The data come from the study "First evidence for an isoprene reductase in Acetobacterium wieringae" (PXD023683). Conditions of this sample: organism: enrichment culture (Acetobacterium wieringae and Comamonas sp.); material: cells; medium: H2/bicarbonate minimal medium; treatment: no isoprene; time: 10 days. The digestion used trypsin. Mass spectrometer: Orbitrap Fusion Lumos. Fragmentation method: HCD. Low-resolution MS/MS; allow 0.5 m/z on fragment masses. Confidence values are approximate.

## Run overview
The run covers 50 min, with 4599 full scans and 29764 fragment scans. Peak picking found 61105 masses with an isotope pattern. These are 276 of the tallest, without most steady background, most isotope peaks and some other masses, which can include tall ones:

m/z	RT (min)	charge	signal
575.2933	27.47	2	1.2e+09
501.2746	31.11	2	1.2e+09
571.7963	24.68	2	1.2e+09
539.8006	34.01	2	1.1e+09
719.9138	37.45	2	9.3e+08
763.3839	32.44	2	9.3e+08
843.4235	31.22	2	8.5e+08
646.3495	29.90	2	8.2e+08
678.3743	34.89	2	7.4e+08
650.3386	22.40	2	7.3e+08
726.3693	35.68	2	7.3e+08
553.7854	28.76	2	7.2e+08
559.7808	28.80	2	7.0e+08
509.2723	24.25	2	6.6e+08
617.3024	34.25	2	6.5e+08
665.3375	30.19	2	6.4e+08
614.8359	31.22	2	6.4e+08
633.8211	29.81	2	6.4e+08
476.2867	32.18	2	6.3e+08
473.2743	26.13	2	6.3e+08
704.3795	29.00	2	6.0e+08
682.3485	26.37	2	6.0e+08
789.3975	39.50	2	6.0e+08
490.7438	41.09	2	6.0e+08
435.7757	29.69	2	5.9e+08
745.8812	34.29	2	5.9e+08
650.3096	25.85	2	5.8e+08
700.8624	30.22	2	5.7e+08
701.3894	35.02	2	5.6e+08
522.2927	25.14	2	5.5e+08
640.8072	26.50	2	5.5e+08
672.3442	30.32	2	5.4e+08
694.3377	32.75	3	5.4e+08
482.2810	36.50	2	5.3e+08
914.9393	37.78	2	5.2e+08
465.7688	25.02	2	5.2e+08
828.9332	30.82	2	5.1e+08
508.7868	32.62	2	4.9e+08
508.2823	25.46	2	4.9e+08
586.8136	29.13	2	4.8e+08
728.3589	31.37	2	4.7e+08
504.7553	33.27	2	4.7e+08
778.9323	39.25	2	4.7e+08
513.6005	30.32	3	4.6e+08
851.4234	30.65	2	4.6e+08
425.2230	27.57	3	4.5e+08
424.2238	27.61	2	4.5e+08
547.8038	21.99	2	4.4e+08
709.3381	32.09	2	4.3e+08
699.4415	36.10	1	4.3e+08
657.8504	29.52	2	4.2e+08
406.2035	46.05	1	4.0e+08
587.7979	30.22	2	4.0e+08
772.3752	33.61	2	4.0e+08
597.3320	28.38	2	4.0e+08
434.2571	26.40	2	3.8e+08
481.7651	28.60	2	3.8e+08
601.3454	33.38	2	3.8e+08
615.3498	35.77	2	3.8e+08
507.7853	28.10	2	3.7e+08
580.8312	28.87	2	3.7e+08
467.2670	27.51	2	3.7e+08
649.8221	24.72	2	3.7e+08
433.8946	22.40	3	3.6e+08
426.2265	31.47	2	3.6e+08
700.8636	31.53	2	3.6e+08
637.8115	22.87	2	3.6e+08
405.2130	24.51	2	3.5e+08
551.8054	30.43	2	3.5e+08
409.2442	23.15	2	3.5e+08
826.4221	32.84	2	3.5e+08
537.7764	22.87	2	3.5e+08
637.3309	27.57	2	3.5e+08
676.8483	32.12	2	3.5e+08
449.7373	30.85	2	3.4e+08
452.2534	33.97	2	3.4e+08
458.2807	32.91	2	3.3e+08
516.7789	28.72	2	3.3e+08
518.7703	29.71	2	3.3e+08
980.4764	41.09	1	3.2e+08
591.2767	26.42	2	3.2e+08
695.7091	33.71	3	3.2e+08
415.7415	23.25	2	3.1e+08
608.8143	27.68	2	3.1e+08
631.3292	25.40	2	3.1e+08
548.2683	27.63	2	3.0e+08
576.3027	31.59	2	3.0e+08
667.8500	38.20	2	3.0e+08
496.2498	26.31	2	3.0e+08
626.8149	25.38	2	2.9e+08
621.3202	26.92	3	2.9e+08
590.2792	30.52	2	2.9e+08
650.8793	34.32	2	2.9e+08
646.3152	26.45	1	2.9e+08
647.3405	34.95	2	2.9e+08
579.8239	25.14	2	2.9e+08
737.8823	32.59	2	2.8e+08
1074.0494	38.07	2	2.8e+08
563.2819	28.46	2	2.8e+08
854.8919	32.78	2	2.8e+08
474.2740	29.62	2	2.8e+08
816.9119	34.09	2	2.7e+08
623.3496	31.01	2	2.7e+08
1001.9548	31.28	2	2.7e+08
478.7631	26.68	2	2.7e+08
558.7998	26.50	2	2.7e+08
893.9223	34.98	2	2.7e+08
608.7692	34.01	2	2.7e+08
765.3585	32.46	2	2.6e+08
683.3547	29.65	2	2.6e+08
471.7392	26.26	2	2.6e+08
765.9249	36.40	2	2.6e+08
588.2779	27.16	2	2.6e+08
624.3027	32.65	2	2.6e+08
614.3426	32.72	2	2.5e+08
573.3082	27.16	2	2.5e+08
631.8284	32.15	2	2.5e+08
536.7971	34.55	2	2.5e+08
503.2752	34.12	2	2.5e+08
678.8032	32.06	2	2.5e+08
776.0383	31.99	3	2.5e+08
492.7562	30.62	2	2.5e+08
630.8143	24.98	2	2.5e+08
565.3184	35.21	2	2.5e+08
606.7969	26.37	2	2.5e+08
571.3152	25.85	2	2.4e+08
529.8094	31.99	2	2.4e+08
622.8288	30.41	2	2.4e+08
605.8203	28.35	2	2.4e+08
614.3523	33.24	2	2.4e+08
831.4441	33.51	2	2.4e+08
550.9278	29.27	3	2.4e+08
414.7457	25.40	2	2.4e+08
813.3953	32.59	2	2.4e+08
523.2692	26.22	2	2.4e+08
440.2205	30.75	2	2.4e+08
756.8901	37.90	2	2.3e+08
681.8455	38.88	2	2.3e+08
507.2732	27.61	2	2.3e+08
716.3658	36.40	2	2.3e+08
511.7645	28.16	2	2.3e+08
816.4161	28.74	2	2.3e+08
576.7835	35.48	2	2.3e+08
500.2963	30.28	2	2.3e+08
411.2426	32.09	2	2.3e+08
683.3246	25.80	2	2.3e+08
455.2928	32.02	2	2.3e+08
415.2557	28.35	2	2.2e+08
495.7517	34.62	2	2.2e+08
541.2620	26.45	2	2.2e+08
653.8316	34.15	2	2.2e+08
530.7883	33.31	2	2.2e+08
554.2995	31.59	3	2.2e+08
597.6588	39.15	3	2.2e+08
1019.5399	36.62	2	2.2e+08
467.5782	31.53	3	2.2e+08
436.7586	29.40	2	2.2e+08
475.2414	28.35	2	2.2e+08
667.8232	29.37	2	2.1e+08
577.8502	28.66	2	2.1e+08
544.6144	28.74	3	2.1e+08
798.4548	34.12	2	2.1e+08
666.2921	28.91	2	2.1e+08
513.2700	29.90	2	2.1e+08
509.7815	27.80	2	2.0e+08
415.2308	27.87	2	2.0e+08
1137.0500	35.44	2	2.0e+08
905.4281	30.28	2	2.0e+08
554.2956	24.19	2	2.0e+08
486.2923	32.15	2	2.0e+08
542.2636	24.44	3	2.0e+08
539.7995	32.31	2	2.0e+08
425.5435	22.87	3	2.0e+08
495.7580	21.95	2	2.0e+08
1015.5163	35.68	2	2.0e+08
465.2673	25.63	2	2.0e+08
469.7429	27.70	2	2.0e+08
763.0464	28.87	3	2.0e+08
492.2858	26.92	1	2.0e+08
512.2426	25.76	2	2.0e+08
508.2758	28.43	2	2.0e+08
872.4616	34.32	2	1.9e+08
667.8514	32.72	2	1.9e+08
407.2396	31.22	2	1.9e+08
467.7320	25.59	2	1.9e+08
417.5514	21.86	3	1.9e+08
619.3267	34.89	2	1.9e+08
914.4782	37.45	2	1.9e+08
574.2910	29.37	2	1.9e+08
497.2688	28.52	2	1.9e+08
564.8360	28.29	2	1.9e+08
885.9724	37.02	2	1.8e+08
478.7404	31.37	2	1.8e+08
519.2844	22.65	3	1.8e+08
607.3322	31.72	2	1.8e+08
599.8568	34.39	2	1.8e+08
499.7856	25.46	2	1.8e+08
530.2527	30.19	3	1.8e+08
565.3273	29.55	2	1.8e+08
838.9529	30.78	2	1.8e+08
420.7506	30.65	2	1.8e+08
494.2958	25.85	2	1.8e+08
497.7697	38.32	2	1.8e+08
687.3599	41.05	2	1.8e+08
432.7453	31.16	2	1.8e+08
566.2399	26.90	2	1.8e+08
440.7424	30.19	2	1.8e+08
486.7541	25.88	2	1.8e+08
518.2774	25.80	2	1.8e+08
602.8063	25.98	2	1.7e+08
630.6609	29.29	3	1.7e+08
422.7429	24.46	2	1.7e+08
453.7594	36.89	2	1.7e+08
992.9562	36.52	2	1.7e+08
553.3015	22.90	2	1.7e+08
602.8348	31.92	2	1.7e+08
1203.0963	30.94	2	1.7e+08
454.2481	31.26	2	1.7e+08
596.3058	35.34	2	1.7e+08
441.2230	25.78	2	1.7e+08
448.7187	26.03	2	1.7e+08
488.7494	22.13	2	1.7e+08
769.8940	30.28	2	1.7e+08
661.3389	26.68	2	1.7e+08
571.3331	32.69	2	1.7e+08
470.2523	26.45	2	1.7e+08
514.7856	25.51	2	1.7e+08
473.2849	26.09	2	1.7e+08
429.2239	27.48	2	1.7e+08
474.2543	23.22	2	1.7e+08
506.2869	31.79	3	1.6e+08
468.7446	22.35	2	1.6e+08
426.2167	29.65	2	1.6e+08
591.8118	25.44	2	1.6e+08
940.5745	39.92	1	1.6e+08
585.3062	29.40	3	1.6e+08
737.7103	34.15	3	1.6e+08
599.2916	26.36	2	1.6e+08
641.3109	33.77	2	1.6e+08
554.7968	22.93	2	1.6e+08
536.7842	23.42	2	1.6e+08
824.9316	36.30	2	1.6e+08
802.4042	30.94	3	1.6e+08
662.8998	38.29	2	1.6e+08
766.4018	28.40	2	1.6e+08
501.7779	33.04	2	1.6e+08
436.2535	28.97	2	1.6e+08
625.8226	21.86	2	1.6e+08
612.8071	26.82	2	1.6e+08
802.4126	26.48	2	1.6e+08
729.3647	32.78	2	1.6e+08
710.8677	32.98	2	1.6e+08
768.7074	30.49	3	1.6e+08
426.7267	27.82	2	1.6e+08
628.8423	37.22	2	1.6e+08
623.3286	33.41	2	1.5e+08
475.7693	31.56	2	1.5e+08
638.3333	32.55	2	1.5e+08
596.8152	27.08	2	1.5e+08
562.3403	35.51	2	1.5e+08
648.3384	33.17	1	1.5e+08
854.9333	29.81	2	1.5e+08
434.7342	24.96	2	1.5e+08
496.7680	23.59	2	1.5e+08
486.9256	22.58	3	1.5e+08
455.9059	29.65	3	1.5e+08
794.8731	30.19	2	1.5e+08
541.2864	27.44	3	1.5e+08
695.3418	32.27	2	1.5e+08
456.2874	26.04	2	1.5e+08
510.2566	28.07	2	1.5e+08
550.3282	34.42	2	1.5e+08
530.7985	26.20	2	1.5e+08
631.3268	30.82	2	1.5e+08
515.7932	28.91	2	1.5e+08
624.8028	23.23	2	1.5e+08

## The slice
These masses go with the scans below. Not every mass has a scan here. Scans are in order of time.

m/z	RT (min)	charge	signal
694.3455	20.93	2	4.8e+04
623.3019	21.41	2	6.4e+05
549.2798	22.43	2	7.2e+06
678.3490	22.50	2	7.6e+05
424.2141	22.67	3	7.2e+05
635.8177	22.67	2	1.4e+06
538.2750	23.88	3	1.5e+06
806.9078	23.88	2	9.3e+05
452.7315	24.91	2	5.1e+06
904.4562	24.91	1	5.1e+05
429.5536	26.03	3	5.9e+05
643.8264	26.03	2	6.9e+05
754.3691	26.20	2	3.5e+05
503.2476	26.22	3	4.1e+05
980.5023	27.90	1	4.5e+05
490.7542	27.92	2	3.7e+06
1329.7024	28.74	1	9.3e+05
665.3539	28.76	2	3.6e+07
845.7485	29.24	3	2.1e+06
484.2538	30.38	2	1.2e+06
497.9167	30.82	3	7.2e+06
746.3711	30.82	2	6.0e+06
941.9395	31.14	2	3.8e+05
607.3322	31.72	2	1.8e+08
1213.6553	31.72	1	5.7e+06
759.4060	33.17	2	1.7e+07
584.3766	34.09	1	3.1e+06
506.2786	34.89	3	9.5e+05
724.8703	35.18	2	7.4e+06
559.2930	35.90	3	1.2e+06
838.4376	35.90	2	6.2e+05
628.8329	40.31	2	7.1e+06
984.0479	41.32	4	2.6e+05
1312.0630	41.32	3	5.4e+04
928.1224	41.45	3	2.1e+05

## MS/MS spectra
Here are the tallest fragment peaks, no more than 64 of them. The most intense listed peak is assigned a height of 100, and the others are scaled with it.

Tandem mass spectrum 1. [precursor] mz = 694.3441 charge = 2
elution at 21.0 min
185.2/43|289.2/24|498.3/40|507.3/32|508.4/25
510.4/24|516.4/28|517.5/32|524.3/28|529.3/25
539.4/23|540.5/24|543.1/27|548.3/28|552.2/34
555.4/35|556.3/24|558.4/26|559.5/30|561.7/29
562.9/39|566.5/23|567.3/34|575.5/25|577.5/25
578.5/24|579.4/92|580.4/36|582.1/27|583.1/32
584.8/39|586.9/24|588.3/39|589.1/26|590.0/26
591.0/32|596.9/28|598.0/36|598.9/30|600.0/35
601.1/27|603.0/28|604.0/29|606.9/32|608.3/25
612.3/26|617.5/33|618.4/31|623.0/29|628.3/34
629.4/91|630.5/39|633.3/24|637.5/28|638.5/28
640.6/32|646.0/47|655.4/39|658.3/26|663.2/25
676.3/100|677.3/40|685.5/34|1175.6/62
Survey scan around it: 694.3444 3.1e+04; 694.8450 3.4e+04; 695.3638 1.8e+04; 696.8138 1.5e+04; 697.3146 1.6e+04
Candidate sequences:
#1 IVGSAESDPKN(+0.98)NR [more likely than not]
#2 IVGSAESDPKNN(+0.98)R [less likely]
The doubt is over which residue is modified.
Fragment annotation for the first candidate:
629.4 → y5
1175.6 → y11
185.2 → a2
630.5 → y5 isotope
588.3 → y11^2
685.5 → p-H2O^2
516.4 → y9^2
612.3 → y5-NH3
529.3 → a6
289.2 → y2
539.4 → b6-H2O

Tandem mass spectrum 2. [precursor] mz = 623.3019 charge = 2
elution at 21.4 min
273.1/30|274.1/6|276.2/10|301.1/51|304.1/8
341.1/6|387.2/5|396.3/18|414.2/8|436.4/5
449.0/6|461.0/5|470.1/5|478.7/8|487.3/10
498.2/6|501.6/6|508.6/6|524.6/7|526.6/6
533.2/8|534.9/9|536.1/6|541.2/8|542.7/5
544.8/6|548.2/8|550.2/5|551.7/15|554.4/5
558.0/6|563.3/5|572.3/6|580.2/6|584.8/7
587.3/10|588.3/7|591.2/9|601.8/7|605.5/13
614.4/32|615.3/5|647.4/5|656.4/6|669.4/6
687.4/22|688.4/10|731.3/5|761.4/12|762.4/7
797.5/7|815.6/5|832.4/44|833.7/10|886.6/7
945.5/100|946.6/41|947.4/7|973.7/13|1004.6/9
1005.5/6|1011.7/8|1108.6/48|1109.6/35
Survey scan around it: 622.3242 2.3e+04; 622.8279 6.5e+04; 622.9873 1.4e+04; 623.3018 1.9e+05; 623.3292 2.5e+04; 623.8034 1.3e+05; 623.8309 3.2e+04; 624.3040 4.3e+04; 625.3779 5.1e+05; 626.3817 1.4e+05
Candidate sequences:
#1 HYLANNQETR [almost certain]
Fragment annotation:
945.5 → y8
301.1 → b2
1108.6 → y9
832.4 → y7
946.6 → y8 isotope
1109.6 → y9 isotope
614.4 → p-H2O^2
273.1 → a2
396.3 → b3-H2O
761.4 → y6
276.2 → y2
414.2 → b3
533.2 → y4
762.4 → y6 isotope
647.4 → y5
387.2 → y3-H2O

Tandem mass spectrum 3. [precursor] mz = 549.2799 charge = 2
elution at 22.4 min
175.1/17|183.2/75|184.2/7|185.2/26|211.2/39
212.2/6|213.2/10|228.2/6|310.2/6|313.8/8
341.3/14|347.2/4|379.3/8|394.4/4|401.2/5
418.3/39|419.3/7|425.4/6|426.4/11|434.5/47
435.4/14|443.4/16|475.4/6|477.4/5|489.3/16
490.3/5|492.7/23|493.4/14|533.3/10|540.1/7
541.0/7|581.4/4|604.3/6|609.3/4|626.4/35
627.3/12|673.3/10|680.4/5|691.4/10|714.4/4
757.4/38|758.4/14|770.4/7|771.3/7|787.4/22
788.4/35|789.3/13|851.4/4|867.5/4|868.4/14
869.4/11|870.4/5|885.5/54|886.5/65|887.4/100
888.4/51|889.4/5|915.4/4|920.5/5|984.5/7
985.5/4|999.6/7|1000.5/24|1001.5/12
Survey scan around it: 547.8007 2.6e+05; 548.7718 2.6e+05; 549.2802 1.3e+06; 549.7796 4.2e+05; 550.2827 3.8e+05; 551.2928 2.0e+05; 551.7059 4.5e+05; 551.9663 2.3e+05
Candidate sequences:
#1 IVQMHANER [almost certain]
Fragment annotation:
885.5 → y7
418.3 → y3
757.4 → y6
626.4 → y5
185.2 → a2
175.1 → y1
489.3 → y4
443.4 → y7^2
341.3 → b3
758.4 → y6 isotope
868.4 → y7-NH3
627.3 → y5 isotope
213.2 → b2
313.8 → y5^2
379.3 → y6^2
419.3 → y3 isotope
984.5 → y8
680.4 → b6
490.3 → y4 isotope
401.2 → y3-NH3
867.5 → y7-H2O
985.5 → y8 isotope
581.4 → a5

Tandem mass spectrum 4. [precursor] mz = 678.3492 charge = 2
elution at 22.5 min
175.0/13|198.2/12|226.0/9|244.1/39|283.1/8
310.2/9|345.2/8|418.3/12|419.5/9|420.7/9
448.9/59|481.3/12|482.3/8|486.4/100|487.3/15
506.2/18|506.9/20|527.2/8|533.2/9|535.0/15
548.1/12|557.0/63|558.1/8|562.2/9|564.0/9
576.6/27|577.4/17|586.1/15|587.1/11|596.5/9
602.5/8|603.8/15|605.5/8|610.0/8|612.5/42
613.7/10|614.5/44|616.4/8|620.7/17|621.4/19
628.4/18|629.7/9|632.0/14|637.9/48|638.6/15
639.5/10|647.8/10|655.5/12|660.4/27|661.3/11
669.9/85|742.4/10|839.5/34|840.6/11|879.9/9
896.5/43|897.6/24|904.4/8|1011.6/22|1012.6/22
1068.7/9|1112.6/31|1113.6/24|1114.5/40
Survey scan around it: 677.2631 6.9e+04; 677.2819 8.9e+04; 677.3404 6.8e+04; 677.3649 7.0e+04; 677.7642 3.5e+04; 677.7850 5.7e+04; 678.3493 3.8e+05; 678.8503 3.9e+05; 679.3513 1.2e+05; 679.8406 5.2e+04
Candidate sequences:
#1 DQTDGPQKPLTR [almost certain]
Fragment annotation:
486.4 → y4
557.0 → y10^2
448.9 → y8^2
614.5 → y5
896.5 → y8
244.1 → b2
839.5 → y7
1112.6 → y10
1113.6 → y10 isotope
897.6 → y8 isotope
1011.6 → y9
487.3 → y4 isotope
175.0 → y1
840.6 → y7 isotope
742.4 → y6 or b7
596.5 → y5-H2O
345.2 → b3

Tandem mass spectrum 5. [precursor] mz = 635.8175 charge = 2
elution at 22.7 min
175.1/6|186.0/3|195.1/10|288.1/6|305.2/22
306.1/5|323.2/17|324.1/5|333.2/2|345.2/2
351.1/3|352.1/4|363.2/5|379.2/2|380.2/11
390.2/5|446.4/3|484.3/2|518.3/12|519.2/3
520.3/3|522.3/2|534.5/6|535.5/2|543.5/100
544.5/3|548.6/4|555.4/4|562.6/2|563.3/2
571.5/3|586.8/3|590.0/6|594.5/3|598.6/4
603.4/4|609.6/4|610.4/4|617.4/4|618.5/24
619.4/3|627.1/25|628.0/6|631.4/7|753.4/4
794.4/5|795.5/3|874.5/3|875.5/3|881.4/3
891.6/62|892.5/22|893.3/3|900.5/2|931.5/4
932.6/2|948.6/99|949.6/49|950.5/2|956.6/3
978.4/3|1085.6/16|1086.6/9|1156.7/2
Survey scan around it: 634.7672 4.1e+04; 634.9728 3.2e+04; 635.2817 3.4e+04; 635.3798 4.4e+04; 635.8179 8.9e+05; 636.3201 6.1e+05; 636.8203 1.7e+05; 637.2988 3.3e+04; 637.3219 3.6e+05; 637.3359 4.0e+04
Candidate sequences:
#1 GQHGPYIQSQR [almost certain]
Fragment annotation:
543.5 → y9^2
948.6 → y8
891.6 → y7
949.6 → y8 isotope
627.1 → p-H2O^2
305.2 → b3-H2O
892.5 → y7 isotope
323.2 → b3
1085.6 → y9
518.3 → y4
380.2 → b4
1086.6 → y9 isotope
631.4 → y5
175.1 → y1
794.4 → y6
390.2 → y3
363.2 → b4-NH3
931.5 → y8-NH3
352.1 → a4
753.4 → b7
519.2 → y4 isotope
186.0 → b2
446.4 → y7^2
874.5 → y7-NH3
795.5 → y6 isotope
932.6 → y8-NH3 isotope

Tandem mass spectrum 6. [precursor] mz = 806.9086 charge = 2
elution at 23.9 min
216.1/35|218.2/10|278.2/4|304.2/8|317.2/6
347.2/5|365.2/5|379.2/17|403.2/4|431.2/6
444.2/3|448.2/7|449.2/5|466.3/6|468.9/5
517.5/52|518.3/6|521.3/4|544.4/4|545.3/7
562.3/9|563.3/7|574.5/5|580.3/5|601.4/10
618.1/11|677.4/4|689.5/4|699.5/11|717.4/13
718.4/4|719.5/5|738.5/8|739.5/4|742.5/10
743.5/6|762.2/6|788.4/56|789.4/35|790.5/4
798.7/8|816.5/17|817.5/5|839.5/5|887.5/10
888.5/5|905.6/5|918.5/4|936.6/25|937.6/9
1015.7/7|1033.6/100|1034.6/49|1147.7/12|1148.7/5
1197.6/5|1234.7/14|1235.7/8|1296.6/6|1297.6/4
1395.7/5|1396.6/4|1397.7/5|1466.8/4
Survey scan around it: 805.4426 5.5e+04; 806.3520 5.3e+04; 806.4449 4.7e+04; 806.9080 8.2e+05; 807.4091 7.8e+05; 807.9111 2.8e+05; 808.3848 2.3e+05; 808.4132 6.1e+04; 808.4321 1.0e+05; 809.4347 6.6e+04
Candidate sequences:
#1 TNYSNPPTHGGAVVAK [almost certain]
Fragment annotation:
1033.6 → y11
517.5 → y11^2
1034.6 → y11 isotope
216.1 → b2
936.6 → y10
379.2 → b3
1234.7 → y13
1147.7 → y12
618.1 → y13^2
699.5 → y14^2
218.2 → y2
601.4 → y7
937.6 → y10 isotope
562.3 → b5-H2O
1235.7 → y13 isotope
738.5 → y8
448.2 → b4-H2O
1015.7 → y11-H2O
317.2 → y3
1296.6 → b13
466.3 → b4
468.9 → y10^2
580.3 → b5
1148.7 → y12 isotope
1197.6 → b12
574.5 → y12^2
1397.7 → y14
1395.7 → b14
839.5 → y9
1297.6 → b13 isotope
739.5 → y8 isotope
1396.6 → b14 isotope
544.4 → y6
918.5 → y10-H2O
677.4 → b6
1466.8 → b15

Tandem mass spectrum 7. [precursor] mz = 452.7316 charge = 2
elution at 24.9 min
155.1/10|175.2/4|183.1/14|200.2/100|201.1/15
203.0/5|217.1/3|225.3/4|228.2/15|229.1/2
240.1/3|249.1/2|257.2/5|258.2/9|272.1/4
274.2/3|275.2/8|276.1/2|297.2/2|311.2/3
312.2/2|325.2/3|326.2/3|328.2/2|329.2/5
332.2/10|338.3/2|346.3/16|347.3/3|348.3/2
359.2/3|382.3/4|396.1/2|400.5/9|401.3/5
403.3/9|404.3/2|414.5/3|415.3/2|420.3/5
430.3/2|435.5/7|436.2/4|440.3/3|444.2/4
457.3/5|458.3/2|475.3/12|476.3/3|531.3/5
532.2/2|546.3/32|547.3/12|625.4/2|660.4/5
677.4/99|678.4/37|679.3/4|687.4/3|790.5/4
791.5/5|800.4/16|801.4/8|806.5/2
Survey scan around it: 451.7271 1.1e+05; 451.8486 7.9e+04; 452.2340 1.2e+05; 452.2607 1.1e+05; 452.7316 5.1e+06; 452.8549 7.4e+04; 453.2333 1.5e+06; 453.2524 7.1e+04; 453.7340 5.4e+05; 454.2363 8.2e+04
Candidate sequences:
#1 NIMAEAQK [highly likely]
Fragment annotation:
200.2 → a2
677.4 → y6
678.4 → y6 isotope
546.3 → y5
346.3 → y3
228.2 → b2
547.3 → y5 isotope
475.3 → y4
258.2 → y2-NH3
275.2 → y2
257.2 → y2-H2O
329.2 → y3-NH3
457.3 → y4-H2O
531.3 → a5
790.5 → y7
476.3 → y4 isotope
359.2 → b3
430.3 → b4
328.2 → y3-H2O

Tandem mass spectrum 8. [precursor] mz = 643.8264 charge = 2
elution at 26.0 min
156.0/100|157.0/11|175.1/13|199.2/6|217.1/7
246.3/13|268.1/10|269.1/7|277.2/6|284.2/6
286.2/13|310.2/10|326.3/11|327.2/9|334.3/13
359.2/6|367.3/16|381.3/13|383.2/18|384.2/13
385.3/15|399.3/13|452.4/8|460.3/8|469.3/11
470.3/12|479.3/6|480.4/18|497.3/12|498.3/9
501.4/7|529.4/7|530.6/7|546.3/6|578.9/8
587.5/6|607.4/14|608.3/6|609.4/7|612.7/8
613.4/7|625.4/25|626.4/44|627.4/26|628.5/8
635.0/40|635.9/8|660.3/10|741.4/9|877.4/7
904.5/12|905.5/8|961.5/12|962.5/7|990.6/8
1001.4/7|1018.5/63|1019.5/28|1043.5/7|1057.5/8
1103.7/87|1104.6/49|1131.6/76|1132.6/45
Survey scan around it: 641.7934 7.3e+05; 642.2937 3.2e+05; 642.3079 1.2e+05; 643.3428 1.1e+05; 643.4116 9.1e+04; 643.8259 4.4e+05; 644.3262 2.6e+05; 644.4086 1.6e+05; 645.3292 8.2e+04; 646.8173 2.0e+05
Candidate sequences:
#1 IIREDNYGGLH [almost certain]
Fragment annotation:
156.0 → y1
1131.6 → b10
1018.5 → b9
1132.6 → b10 isotope
635.0 → p-H2O^2
1019.5 → b9 isotope
383.2 → y4 or b3
904.5 → b7 or y8
961.5 → b8
326.3 → y3
660.3 → y6
741.4 → b6
990.6 → a9
1043.5 → y9-NH3
269.1 → y2
962.5 → b8 isotope
1001.4 → b9-NH3
609.4 → b5-H2O
587.5 → y10^2
199.2 → a2
546.3 → y5

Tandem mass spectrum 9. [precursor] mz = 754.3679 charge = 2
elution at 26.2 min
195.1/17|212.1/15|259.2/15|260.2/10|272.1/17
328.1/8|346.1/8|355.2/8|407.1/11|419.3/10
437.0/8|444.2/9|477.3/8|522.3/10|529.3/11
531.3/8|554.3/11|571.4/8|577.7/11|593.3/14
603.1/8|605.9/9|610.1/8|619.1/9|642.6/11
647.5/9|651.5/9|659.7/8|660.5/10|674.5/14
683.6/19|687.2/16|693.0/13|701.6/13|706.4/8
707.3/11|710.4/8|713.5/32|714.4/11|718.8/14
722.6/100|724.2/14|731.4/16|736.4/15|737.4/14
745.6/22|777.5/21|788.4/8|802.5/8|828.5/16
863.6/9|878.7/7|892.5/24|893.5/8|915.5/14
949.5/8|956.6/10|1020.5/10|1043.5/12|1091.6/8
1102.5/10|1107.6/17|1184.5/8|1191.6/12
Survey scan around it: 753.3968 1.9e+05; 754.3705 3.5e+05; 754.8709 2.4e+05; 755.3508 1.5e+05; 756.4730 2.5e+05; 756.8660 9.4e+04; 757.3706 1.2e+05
Candidate sequences:
#1 AAEESKDAIADM(+15.99)IK [almost certain]
Fragment annotation:
713.5 → b7-H2O
892.5 → y8
745.6 → p-H2O^2
777.5 → y7
683.6 → y12^2
272.1 → b3
1107.6 → y10
731.4 → b7
593.3 → y5
915.5 → b9
554.3 → y10^2
714.4 → b7-H2O isotope
1020.5 → y9
522.3 → y4
619.1 → y11^2
706.4 → y6
802.5 → b8
893.5 → y8 isotope

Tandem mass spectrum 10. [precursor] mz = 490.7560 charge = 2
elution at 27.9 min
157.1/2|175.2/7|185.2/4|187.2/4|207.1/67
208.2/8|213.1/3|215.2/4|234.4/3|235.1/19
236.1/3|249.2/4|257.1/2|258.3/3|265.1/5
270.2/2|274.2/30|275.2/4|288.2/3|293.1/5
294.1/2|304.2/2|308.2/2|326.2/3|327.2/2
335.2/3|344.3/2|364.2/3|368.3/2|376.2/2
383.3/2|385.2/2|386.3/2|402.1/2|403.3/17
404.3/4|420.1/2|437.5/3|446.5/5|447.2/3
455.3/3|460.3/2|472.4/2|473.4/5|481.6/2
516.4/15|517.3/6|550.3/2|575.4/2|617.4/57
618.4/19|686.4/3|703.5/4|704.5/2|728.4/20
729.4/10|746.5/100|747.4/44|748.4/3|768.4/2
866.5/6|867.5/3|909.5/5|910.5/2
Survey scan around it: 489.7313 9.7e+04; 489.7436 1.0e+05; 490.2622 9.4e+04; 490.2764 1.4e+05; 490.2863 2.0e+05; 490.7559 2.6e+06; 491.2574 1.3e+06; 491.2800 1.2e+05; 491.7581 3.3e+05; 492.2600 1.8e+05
Candidate sequences:
#1 AYETIEVR [almost certain]
Fragment annotation:
746.5 → y6
207.1 → a2
617.4 → y5
747.4 → y6 isotope
274.2 → y2
728.4 → y6-H2O
618.4 → y5 isotope
235.1 → b2
403.3 → y3
516.4 → y4
175.2 → y1
517.3 → y4 isotope
909.5 → y7
404.3 → y3 isotope
455.3 → y7^2
447.2 → b4-H2O
364.2 → b3
910.5 → y7 isotope

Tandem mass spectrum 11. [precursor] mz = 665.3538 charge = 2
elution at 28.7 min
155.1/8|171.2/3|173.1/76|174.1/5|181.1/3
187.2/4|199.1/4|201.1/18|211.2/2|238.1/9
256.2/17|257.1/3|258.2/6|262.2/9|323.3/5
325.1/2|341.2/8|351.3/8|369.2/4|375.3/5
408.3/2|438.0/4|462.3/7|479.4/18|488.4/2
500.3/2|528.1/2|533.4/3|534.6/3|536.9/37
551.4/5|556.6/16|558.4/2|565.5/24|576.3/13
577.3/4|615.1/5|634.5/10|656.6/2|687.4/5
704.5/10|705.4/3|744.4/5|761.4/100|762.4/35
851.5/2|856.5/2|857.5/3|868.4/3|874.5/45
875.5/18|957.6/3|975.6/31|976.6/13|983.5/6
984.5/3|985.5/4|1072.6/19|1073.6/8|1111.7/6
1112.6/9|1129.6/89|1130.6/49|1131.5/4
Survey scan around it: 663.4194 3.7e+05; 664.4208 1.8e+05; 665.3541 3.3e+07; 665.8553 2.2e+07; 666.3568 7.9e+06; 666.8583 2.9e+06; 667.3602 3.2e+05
Candidate sequences:
#1 TVGPTLGQNSLDK [almost certain]
Fragment annotation:
761.4 → y7
1129.6 → y11
173.1 → a2
1130.6 → y11 isotope
874.5 → y8
536.9 → y10^2
762.4 → y7 isotope
975.6 → y9
565.5 → y11^2
1072.6 → y10
479.4 → y9-H2O^2
875.5 → y8 isotope
201.1 → b2
556.6 → y11-H2O^2
976.6 → y9 isotope
576.3 → y5
704.5 → y6
262.2 → y2
1112.6 → y11-NH3
1073.6 → y10 isotope
462.3 → y4
1111.7 → y11-H2O
258.2 → b3
551.4 → b6-H2O
687.4 → y6-NH3
375.3 → y3
744.4 → y7-NH3
577.3 → y5 isotope
705.4 → y6 isotope
957.6 → y9-H2O
857.5 → y8-NH3
868.4 → b9
856.5 → y8-H2O
851.5 → b9-NH3
488.4 → y9^2
558.4 → y5-H2O

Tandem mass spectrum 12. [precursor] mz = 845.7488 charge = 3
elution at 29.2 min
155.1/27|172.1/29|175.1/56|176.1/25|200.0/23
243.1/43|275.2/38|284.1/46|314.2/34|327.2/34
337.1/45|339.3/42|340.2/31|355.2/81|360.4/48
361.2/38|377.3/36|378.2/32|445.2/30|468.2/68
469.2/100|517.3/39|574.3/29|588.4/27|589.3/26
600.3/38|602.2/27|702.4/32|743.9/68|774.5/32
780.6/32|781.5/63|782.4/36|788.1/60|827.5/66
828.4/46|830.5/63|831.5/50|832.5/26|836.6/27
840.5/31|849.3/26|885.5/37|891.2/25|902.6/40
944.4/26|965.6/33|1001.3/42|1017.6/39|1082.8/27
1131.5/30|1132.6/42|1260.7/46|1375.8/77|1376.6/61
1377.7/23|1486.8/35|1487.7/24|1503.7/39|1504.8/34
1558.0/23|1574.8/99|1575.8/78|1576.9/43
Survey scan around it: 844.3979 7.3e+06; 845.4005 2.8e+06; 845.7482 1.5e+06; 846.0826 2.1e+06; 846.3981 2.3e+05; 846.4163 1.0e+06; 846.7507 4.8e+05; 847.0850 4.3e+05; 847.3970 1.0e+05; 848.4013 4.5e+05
Candidate sequences:
#1 QATAYANQIAQDENDQSLEAVKK [almost certain]
Fragment annotation:
1574.8 → y14
1575.8 → y14 isotope
1375.8 → y12
1376.6 → y12 isotope
788.1 → y14^2
1260.7 → y11
1001.3 → y18^2
902.6 → y8
1017.6 → y9
1503.7 → y13
275.2 → y2
1504.8 → y13 isotope
965.6 → y17^2
774.5 → y7
1131.5 → y10
445.2 → y4
574.3 → y5
172.1 → a2
588.4 → b6-H2O
1082.8 → y19^2
944.4 → b9-NH3
200.0 → b2

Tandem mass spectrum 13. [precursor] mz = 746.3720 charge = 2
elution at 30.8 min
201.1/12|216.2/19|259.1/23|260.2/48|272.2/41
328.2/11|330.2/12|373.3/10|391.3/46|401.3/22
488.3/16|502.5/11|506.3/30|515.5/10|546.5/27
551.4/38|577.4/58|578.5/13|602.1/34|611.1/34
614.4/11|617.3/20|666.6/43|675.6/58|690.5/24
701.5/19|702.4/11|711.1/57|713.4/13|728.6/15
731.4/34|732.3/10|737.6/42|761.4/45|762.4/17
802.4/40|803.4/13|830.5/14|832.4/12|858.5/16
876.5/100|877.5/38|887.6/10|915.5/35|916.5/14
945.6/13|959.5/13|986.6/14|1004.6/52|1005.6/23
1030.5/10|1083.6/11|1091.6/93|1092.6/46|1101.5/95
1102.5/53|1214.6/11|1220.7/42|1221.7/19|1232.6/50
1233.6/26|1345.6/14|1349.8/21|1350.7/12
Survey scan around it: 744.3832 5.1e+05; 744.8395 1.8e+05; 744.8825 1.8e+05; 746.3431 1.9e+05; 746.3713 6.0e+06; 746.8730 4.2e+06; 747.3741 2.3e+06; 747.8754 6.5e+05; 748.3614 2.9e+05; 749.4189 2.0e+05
Compared with scan 9, this peptide measures about 15.99 Da lighter. Shared peaks include scan 9's b3, b7, b8 and b9. Moved by the same mass: that scan's y4 to 506.3, y5 to 577.4, y6 to 690.5, y7 to 761.4, y8 to 876.5.
Candidate sequences:
#1 AAEESKDAIADMIK [almost certain]
Fragment annotation:
876.5 → y8
1101.5 → b11
1091.6 → y10
577.4 → y5
675.6 → y12^2
711.1 → y13^2
1102.5 → b11 isotope
1004.6 → y9
1232.6 → b12
260.2 → y2
391.3 → y3
1092.6 → y10 isotope
761.4 → y7
1220.7 → y11
737.6 → p-H2O^2
272.2 → b3
802.4 → b8
551.4 → b11^2
877.5 → y8 isotope
915.5 → b9
731.4 → b7
611.1 → y11^2
506.3 → y4
546.5 → y10^2
1233.6 → b12 isotope
690.5 → y6
1005.6 → y9 isotope
401.3 → b4
1349.8 → y12
1221.7 → y11 isotope
762.4 → y7 isotope
858.5 → y8-H2O
488.3 → b5
986.6 → b10
1345.6 → b13
916.5 → b9 isotope
803.4 → b8 isotope
713.4 → b7-H2O
578.5 → y5 isotope
1350.7 → y12 isotope
1083.6 → b11-H2O
1214.6 → b12-H2O
373.3 → a4 or y3-H2O
732.3 → b7 isotope

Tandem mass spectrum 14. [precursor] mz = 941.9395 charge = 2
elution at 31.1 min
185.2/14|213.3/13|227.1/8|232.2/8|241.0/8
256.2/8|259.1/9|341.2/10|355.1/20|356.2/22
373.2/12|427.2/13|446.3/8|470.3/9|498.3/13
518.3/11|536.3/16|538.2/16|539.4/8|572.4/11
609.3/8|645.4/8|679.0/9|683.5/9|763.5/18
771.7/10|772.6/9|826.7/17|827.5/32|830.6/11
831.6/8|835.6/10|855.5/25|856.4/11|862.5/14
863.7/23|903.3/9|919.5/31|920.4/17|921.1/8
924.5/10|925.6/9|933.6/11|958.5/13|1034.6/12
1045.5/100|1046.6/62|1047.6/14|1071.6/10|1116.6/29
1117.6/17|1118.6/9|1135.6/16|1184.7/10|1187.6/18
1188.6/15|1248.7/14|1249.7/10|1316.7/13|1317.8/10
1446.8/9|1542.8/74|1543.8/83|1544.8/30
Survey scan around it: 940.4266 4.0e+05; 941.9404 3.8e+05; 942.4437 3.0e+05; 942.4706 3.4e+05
Candidate sequences:
#1 EENYVITDPQSAEM(+15.99)IK [highly likely]
Fragment annotation:
919.5 → y8
356.2 → b3-NH3
355.1 → b3-H2O
920.4 → y8 isotope
1135.6 → y10
536.3 → b4 or y4
1248.7 → y11
1034.6 → y9
373.2 → b3
518.3 → y4-H2O or b4-H2O
1249.7 → y11 isotope
259.1 → b2
241.0 → b2-H2O

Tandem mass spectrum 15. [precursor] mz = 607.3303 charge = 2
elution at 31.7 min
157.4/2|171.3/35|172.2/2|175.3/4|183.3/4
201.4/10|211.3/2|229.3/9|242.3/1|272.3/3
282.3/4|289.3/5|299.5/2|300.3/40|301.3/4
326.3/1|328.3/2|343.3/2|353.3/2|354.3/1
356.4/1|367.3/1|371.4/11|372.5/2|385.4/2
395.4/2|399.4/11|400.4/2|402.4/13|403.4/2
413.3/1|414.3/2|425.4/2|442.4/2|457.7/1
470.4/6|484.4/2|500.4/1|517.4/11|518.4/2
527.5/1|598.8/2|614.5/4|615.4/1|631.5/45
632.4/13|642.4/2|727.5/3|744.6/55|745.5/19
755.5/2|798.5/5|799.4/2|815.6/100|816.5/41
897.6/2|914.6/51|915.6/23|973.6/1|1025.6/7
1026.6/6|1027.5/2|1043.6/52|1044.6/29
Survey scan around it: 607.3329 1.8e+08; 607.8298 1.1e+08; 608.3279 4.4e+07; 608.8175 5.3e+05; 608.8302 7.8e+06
Candidate sequences:
#1 AVEVALNDLNR [almost certain]
Fragment annotation:
815.6 → y7
744.6 → y6
1043.6 → y9
914.6 → y8
631.5 → y5
816.5 → y7 isotope
300.3 → b3
171.3 → b2
1044.6 → y9 isotope
915.6 → y8 isotope
745.5 → y6 isotope
402.4 → y3
632.4 → y5 isotope
371.4 → a4
399.4 → b4
517.4 → y4
1025.6 → y9-H2O
470.4 → b5
798.5 → y7-NH3
289.3 → y2
614.5 → y5-NH3
282.3 → b3-H2O
175.3 → y1
727.5 → y6-NH3
442.4 → a5
403.4 → y3 isotope
518.4 → y4 isotope
799.4 → y7-NH3 isotope
400.4 → b4 isotope
615.4 → y5-NH3 isotope

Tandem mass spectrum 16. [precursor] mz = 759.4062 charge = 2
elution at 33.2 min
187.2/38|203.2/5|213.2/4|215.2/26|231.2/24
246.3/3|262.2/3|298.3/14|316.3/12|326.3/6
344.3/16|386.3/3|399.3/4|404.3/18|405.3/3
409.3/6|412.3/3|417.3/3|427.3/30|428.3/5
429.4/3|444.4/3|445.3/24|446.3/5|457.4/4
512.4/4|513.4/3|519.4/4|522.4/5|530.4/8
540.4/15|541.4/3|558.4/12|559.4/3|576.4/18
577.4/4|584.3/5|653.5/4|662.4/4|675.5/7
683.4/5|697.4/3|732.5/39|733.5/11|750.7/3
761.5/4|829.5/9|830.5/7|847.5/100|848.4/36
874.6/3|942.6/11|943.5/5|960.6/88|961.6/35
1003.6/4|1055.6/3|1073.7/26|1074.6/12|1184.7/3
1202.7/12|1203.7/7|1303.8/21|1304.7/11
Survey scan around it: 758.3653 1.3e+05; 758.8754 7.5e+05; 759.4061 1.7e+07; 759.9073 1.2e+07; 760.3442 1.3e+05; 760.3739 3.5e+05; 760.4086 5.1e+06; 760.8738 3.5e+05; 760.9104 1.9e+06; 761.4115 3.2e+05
Candidate sequences:
#1 TLTEIIN(+0.98)GVGDGTVK [almost certain]
Fragment annotation:
847.5 → y9
960.6 → y10
732.5 → y8
187.2 → a2
848.4 → y9 isotope
961.6 → y10 isotope
427.3 → b4-H2O
215.2 → b2
1073.7 → y11
445.3 → b4
1303.8 → y13
404.3 → y4
576.4 → y6
540.4 → b5-H2O
298.3 → b3-H2O
1074.6 → y11 isotope
316.3 → b3
1202.7 → y12
558.4 → b5
942.6 → b9
733.5 → y8 isotope
1304.7 → y13 isotope
829.5 → y9-H2O
530.4 → a5
1203.7 → y12 isotope
675.5 → y7
446.3 → b4 isotope
519.4 → y5
577.4 → y6 isotope
653.5 → b6-H2O
541.4 → b5-H2O isotope
1184.7 → y12-H2O
417.3 → a4
1055.6 → y11-H2O
405.3 → y4 isotope
386.3 → y4-H2O
246.3 → y2

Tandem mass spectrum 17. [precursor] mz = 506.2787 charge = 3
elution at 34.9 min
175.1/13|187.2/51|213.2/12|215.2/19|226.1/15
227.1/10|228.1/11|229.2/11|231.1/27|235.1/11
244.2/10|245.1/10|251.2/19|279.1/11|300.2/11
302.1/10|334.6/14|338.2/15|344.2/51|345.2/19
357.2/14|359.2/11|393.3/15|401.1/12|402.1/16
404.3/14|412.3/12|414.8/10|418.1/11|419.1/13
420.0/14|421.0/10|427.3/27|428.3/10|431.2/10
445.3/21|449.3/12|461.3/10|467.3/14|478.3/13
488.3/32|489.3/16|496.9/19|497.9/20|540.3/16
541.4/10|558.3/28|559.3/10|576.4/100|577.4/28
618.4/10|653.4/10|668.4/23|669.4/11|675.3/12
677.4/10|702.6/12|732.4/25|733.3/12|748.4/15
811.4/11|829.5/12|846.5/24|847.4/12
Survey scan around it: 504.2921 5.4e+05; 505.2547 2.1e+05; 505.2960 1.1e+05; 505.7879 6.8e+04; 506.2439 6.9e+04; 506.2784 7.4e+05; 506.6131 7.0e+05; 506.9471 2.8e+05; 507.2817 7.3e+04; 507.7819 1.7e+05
Compared with scan 16, this peptide measures about 0.98 Da lighter. The peaks in common include scan 16's b2, b4, b5, y4, y6, y7 and y8.
Candidate sequences:
#1 TLTEIINGVGDGTVK [almost certain]
Fragment annotation:
576.4 → y6
187.2 → a2
577.4 → y6 isotope
558.3 → b5
732.4 → y8
846.5 → y9
445.3 → b4
215.2 → b2
540.3 → b5-H2O
393.3 → b7^2
338.2 → y7^2
404.3 → y4
675.3 → y7
733.3 → y8 isotope
847.4 → y9 isotope

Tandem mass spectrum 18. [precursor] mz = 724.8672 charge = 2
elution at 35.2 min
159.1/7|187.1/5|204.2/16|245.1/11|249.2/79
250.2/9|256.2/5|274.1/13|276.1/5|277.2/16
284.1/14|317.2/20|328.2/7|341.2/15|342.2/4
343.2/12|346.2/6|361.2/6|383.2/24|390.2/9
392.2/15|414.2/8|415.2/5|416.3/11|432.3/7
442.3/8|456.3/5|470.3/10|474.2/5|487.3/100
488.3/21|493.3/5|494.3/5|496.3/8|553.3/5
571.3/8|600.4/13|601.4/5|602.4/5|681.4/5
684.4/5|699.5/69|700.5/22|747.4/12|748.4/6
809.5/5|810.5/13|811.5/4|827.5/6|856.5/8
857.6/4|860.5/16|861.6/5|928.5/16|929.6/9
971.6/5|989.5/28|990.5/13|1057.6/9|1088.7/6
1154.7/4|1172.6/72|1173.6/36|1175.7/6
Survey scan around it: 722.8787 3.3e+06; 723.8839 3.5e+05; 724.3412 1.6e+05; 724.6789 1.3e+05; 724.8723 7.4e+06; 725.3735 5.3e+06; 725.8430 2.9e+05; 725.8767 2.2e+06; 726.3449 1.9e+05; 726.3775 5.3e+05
Candidate sequences:
#1 TGDSVELFIPNEK [almost certain]
Fragment annotation:
487.3 → y4
989.5 → y8
488.3 → y4 isotope
860.5 → y7
990.5 → y8 isotope
600.4 → y5
274.1 → b3
343.2 → b4-H2O
747.4 → y6
470.3 → y4-NH3
390.2 → y3
442.3 → b5-H2O
571.3 → b6-H2O
432.3 → a5
159.1 → b2
361.2 → b4
748.4 → y6 isotope
1175.7 → y10
1088.7 → y9
861.6 → y7 isotope
256.2 → b3-H2O
971.6 → y8-H2O
601.4 → y5 isotope
684.4 → b7-H2O
276.1 → y2

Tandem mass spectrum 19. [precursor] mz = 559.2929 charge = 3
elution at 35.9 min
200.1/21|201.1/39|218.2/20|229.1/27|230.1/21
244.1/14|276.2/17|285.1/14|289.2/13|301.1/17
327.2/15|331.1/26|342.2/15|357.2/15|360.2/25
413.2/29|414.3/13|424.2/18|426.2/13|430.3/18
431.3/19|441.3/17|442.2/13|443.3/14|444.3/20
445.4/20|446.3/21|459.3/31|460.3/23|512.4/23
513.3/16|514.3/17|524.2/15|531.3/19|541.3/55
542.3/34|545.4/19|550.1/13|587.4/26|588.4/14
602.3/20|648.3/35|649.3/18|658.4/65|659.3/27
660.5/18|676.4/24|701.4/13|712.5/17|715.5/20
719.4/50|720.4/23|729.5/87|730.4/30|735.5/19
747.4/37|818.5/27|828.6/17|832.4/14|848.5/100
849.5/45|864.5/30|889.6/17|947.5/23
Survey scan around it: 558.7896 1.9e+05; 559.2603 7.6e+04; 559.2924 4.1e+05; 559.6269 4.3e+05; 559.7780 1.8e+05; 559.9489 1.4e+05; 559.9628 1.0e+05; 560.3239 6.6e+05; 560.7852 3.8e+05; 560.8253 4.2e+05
Candidate sequences:
#1 KADDFAAEVAAQVAAAK [almost certain]
Fragment annotation:
848.5 → b8
729.5 → y8
658.4 → y7
719.4 → b7
849.5 → b8 isotope
648.3 → b6
459.3 → y5
730.4 → y8 isotope
413.2 → b4-NH3
659.3 → y7 isotope
587.4 → y6
360.2 → y4 or b7^2
947.5 → b9
720.4 → b7 isotope
200.1 → b2 or y2-H2O
218.2 → y2
545.4 → b11^2
430.3 → b4
649.3 → b6 isotope
441.3 → y5-H2O
828.6 → y9
701.4 → b7-H2O
289.2 → y3

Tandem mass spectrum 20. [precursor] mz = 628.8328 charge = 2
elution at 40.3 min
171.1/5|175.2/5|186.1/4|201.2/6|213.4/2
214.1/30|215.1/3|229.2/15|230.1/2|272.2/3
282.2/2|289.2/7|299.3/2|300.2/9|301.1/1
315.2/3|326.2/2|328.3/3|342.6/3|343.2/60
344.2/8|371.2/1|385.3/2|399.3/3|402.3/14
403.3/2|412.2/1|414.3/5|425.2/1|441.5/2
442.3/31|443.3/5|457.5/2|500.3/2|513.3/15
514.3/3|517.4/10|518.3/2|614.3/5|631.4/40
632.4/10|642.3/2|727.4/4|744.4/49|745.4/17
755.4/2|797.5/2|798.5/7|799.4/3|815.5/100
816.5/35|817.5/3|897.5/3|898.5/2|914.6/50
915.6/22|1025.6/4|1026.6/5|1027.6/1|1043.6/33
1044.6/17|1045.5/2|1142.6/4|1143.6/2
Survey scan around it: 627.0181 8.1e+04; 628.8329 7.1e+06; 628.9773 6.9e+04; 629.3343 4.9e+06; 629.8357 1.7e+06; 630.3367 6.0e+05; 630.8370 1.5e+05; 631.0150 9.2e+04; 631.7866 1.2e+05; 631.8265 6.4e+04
Relative to scan 15, this peptide measures about 43.01 Da heavier. Shared peaks include that scan's y2, y3, y4, y5, y6, y7, y8 and y9. Shifted by that mass: that scan's b2 to 214.1, b3 to 343.2, b4 to 442.3, b5 to 513.3.
Candidate sequences:
#1 (+43.01)-AVEVALNDLNR [highly likely]
Fragment annotation:
815.5 → y7
343.2 → b3
914.6 → y8
744.4 → y6
631.4 → y5
816.5 → y7 isotope
1043.6 → y9
442.3 → b4
214.1 → b2
915.6 → y8 isotope
745.4 → y6 isotope
1044.6 → y9 isotope
513.3 → b5
402.3 → y3
632.4 → y5 isotope
517.4 → y4
289.2 → y2
798.5 → y7-NH3
414.3 → a4
443.3 → b4 isotope
1026.6 → y9-NH3
175.2 → y1
614.3 → y5-NH3
1025.6 → y9-H2O
1142.6 → y10
727.4 → y6-NH3
186.1 → a2
399.3 → y7-H2O^2
272.2 → y2-NH3
897.5 → y8-NH3
514.3 → b5 isotope
799.4 → y7-NH3 isotope
315.2 → a3
403.3 → y3 isotope
385.3 → y3-NH3
1143.6 → y10 isotope
898.5 → y8-NH3 isotope
518.3 → y4 isotope
797.5 → y7-H2O
1027.6 → y9-NH3 isotope

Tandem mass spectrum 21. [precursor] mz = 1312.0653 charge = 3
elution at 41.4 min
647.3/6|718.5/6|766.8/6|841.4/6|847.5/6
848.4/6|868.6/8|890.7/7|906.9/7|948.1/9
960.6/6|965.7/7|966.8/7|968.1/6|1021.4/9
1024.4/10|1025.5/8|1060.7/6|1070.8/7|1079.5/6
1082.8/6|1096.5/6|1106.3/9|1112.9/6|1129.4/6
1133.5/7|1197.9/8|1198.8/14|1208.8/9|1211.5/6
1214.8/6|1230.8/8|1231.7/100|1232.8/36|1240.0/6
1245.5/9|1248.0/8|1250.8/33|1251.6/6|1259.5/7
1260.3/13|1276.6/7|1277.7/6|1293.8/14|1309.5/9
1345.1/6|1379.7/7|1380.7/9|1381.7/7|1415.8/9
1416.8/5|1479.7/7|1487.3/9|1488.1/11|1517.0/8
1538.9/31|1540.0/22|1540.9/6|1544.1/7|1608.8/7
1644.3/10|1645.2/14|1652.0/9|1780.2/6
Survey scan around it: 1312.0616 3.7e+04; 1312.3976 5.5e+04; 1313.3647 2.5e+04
Candidate sequences:
#1 AIPDHLAELGDLAVTPEANIIKLPNISASTPQLQAAIK at M+1 [highly likely]
#2 AIPDHLAELGDLAVTPEAN(+0.98)IIKLPNISASTPQLQAAIK [less likely]
Deamidation and a 13C precursor both add about 1 Da.
Fragment annotation for the first candidate:
1250.8 → y36^3 or y24-H2O^2
1538.9 → y15
1540.0 → y15 isotope
1644.3 → y32^2
1309.5 → y25^2
1652.0 → y16
1415.8 → b14
1021.4 → b20^2
1487.3 → y29^2
1517.0 → b15
868.6 → y8
890.7 → y17^2
1544.1 → y30^2
1214.8 → y12
847.5 → b8
960.6 → b9
718.5 → b7
1060.7 → y20^2
647.3 → b6
1780.2 → y17
1416.8 → b14 isotope

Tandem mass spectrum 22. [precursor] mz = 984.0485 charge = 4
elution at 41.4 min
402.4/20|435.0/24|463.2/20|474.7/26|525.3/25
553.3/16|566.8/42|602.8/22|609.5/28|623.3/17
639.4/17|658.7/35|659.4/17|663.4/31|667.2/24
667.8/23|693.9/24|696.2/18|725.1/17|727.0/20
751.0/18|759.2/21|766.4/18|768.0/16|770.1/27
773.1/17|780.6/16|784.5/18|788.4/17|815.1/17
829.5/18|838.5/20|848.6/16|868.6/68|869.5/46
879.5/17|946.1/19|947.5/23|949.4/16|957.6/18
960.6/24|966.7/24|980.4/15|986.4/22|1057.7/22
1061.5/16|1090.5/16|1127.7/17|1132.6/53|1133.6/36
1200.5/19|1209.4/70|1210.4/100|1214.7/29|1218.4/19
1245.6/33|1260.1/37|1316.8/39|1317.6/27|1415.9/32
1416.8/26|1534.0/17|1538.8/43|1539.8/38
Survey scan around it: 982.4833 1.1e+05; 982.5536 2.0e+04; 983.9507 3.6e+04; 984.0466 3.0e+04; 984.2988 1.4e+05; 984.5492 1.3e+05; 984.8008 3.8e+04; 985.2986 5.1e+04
Candidate sequences:
#1 AIPDHLAELGDLAVTPEANIIKLPNISASTPQLQAAIK [highly likely]
Fragment annotation:
1209.4 → y23^2
868.6 → y8
1132.6 → b11
869.5 → y8 isotope
1538.8 → y15
566.8 → b11^2
1316.8 → b13
1539.8 → y15 isotope
1260.1 → y24^2
1133.6 → b11 isotope
1245.6 → b12
1415.9 → b14
1214.7 → y12
1317.6 → b13 isotope
770.1 → y15^2
1416.8 → b14 isotope
960.6 → b9
435.0 → y8^2
759.2 → b15^2
402.4 → y4
1218.4 → y35^3
829.5 → b8-H2O
623.3 → b12^2
1127.7 → y11

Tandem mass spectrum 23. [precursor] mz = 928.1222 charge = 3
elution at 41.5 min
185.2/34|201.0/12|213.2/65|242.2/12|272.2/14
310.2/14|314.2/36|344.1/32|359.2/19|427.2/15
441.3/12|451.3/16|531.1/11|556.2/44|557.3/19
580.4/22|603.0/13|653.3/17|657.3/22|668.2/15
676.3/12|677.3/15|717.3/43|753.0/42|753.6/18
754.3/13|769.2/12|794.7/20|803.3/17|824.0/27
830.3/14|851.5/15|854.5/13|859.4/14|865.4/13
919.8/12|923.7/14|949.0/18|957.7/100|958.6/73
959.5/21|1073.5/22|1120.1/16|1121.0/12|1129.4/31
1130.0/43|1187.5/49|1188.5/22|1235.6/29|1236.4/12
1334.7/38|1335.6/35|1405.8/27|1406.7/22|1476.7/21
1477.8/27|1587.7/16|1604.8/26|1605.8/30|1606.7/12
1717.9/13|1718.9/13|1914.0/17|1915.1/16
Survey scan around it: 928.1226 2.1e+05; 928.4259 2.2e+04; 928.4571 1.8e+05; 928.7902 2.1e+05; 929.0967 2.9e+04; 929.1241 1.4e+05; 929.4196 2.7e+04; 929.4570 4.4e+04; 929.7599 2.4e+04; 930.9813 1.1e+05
Candidate sequences:
#1 IVTPDPMDPVIQAAFNDGAIHEFER [almost certain]
Fragment annotation:
957.7 → y17^2
213.2 → b2
1187.5 → y10
717.3 → y5
753.0 → y20^3
1334.7 → y11
314.2 → b3
1335.6 → y11 isotope
185.2 → a2
1129.4 → y20^2
1605.8 → y14 isotope
1235.6 → y22^2
1405.8 → y12
824.0 → y22^3
1604.8 → y14
1188.5 → y10 isotope
580.4 → y4
1073.5 → y9
1406.7 → y12 isotope
1476.7 → y13
359.2 → y5^2
803.3 → y14^2
1914.0 → y17
1915.1 → y17 isotope
451.3 → y3
1120.1 → y20-H2O^2
677.3 → y18^3
859.4 → y15^2
830.3 → y6
1718.9 → y15 isotope
1717.9 → y15
754.3 → b7

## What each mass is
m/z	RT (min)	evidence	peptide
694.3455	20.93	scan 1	IVGSAESDPKN(+0.98)NR (site uncertain)
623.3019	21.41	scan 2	HYLANNQETR
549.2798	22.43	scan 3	IVQMHANER
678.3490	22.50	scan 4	DQTDGPQKPLTR
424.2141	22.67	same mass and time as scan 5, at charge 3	GQHGPYIQSQR
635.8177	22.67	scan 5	GQHGPYIQSQR
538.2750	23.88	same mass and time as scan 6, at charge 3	TNYSNPPTHGGAVVAK
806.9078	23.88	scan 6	TNYSNPPTHGGAVVAK
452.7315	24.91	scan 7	NIMAEAQK
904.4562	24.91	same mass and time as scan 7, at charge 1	NIMAEAQK
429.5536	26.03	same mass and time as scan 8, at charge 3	IIREDNYGGLH
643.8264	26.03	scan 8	IIREDNYGGLH
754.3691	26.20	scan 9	AAEESKDAIADM(+15.99)IK
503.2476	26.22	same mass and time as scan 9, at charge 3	AAEESKDAIADM(+15.99)IK
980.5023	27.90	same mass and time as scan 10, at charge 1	AYETIEVR
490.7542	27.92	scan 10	AYETIEVR
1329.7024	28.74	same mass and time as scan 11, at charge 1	TVGPTLGQNSLDK
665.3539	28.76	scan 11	TVGPTLGQNSLDK
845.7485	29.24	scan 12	QATAYANQIAQDENDQSLEAVKK
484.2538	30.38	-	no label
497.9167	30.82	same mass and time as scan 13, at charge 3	AAEESKDAIADMIK
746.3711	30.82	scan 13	AAEESKDAIADMIK
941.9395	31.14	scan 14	EENYVITDPQSAEM(+15.99)IK
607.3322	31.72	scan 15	AVEVALNDLNR
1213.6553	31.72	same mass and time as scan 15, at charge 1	AVEVALNDLNR
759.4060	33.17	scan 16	TLTEIIN(+0.98)GVGDGTVK
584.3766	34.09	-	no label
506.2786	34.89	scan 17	TLTEIINGVGDGTVK
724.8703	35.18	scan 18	TGDSVELFIPNEK
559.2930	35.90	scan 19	KADDFAAEVAAQVAAAK
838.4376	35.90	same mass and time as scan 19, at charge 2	KADDFAAEVAAQVAAAK
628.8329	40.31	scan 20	(+43.01)-AVEVALNDLNR
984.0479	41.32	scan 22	AIPDHLAELGDLAVTPEANIIKLPNISASTPQLQAAIK
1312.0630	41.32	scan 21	AIPDHLAELGDLAVTPEANIIKLPNISASTPQLQAAIK at M+1
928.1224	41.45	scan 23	IVTPDPMDPVIQAAFNDGAIHEFER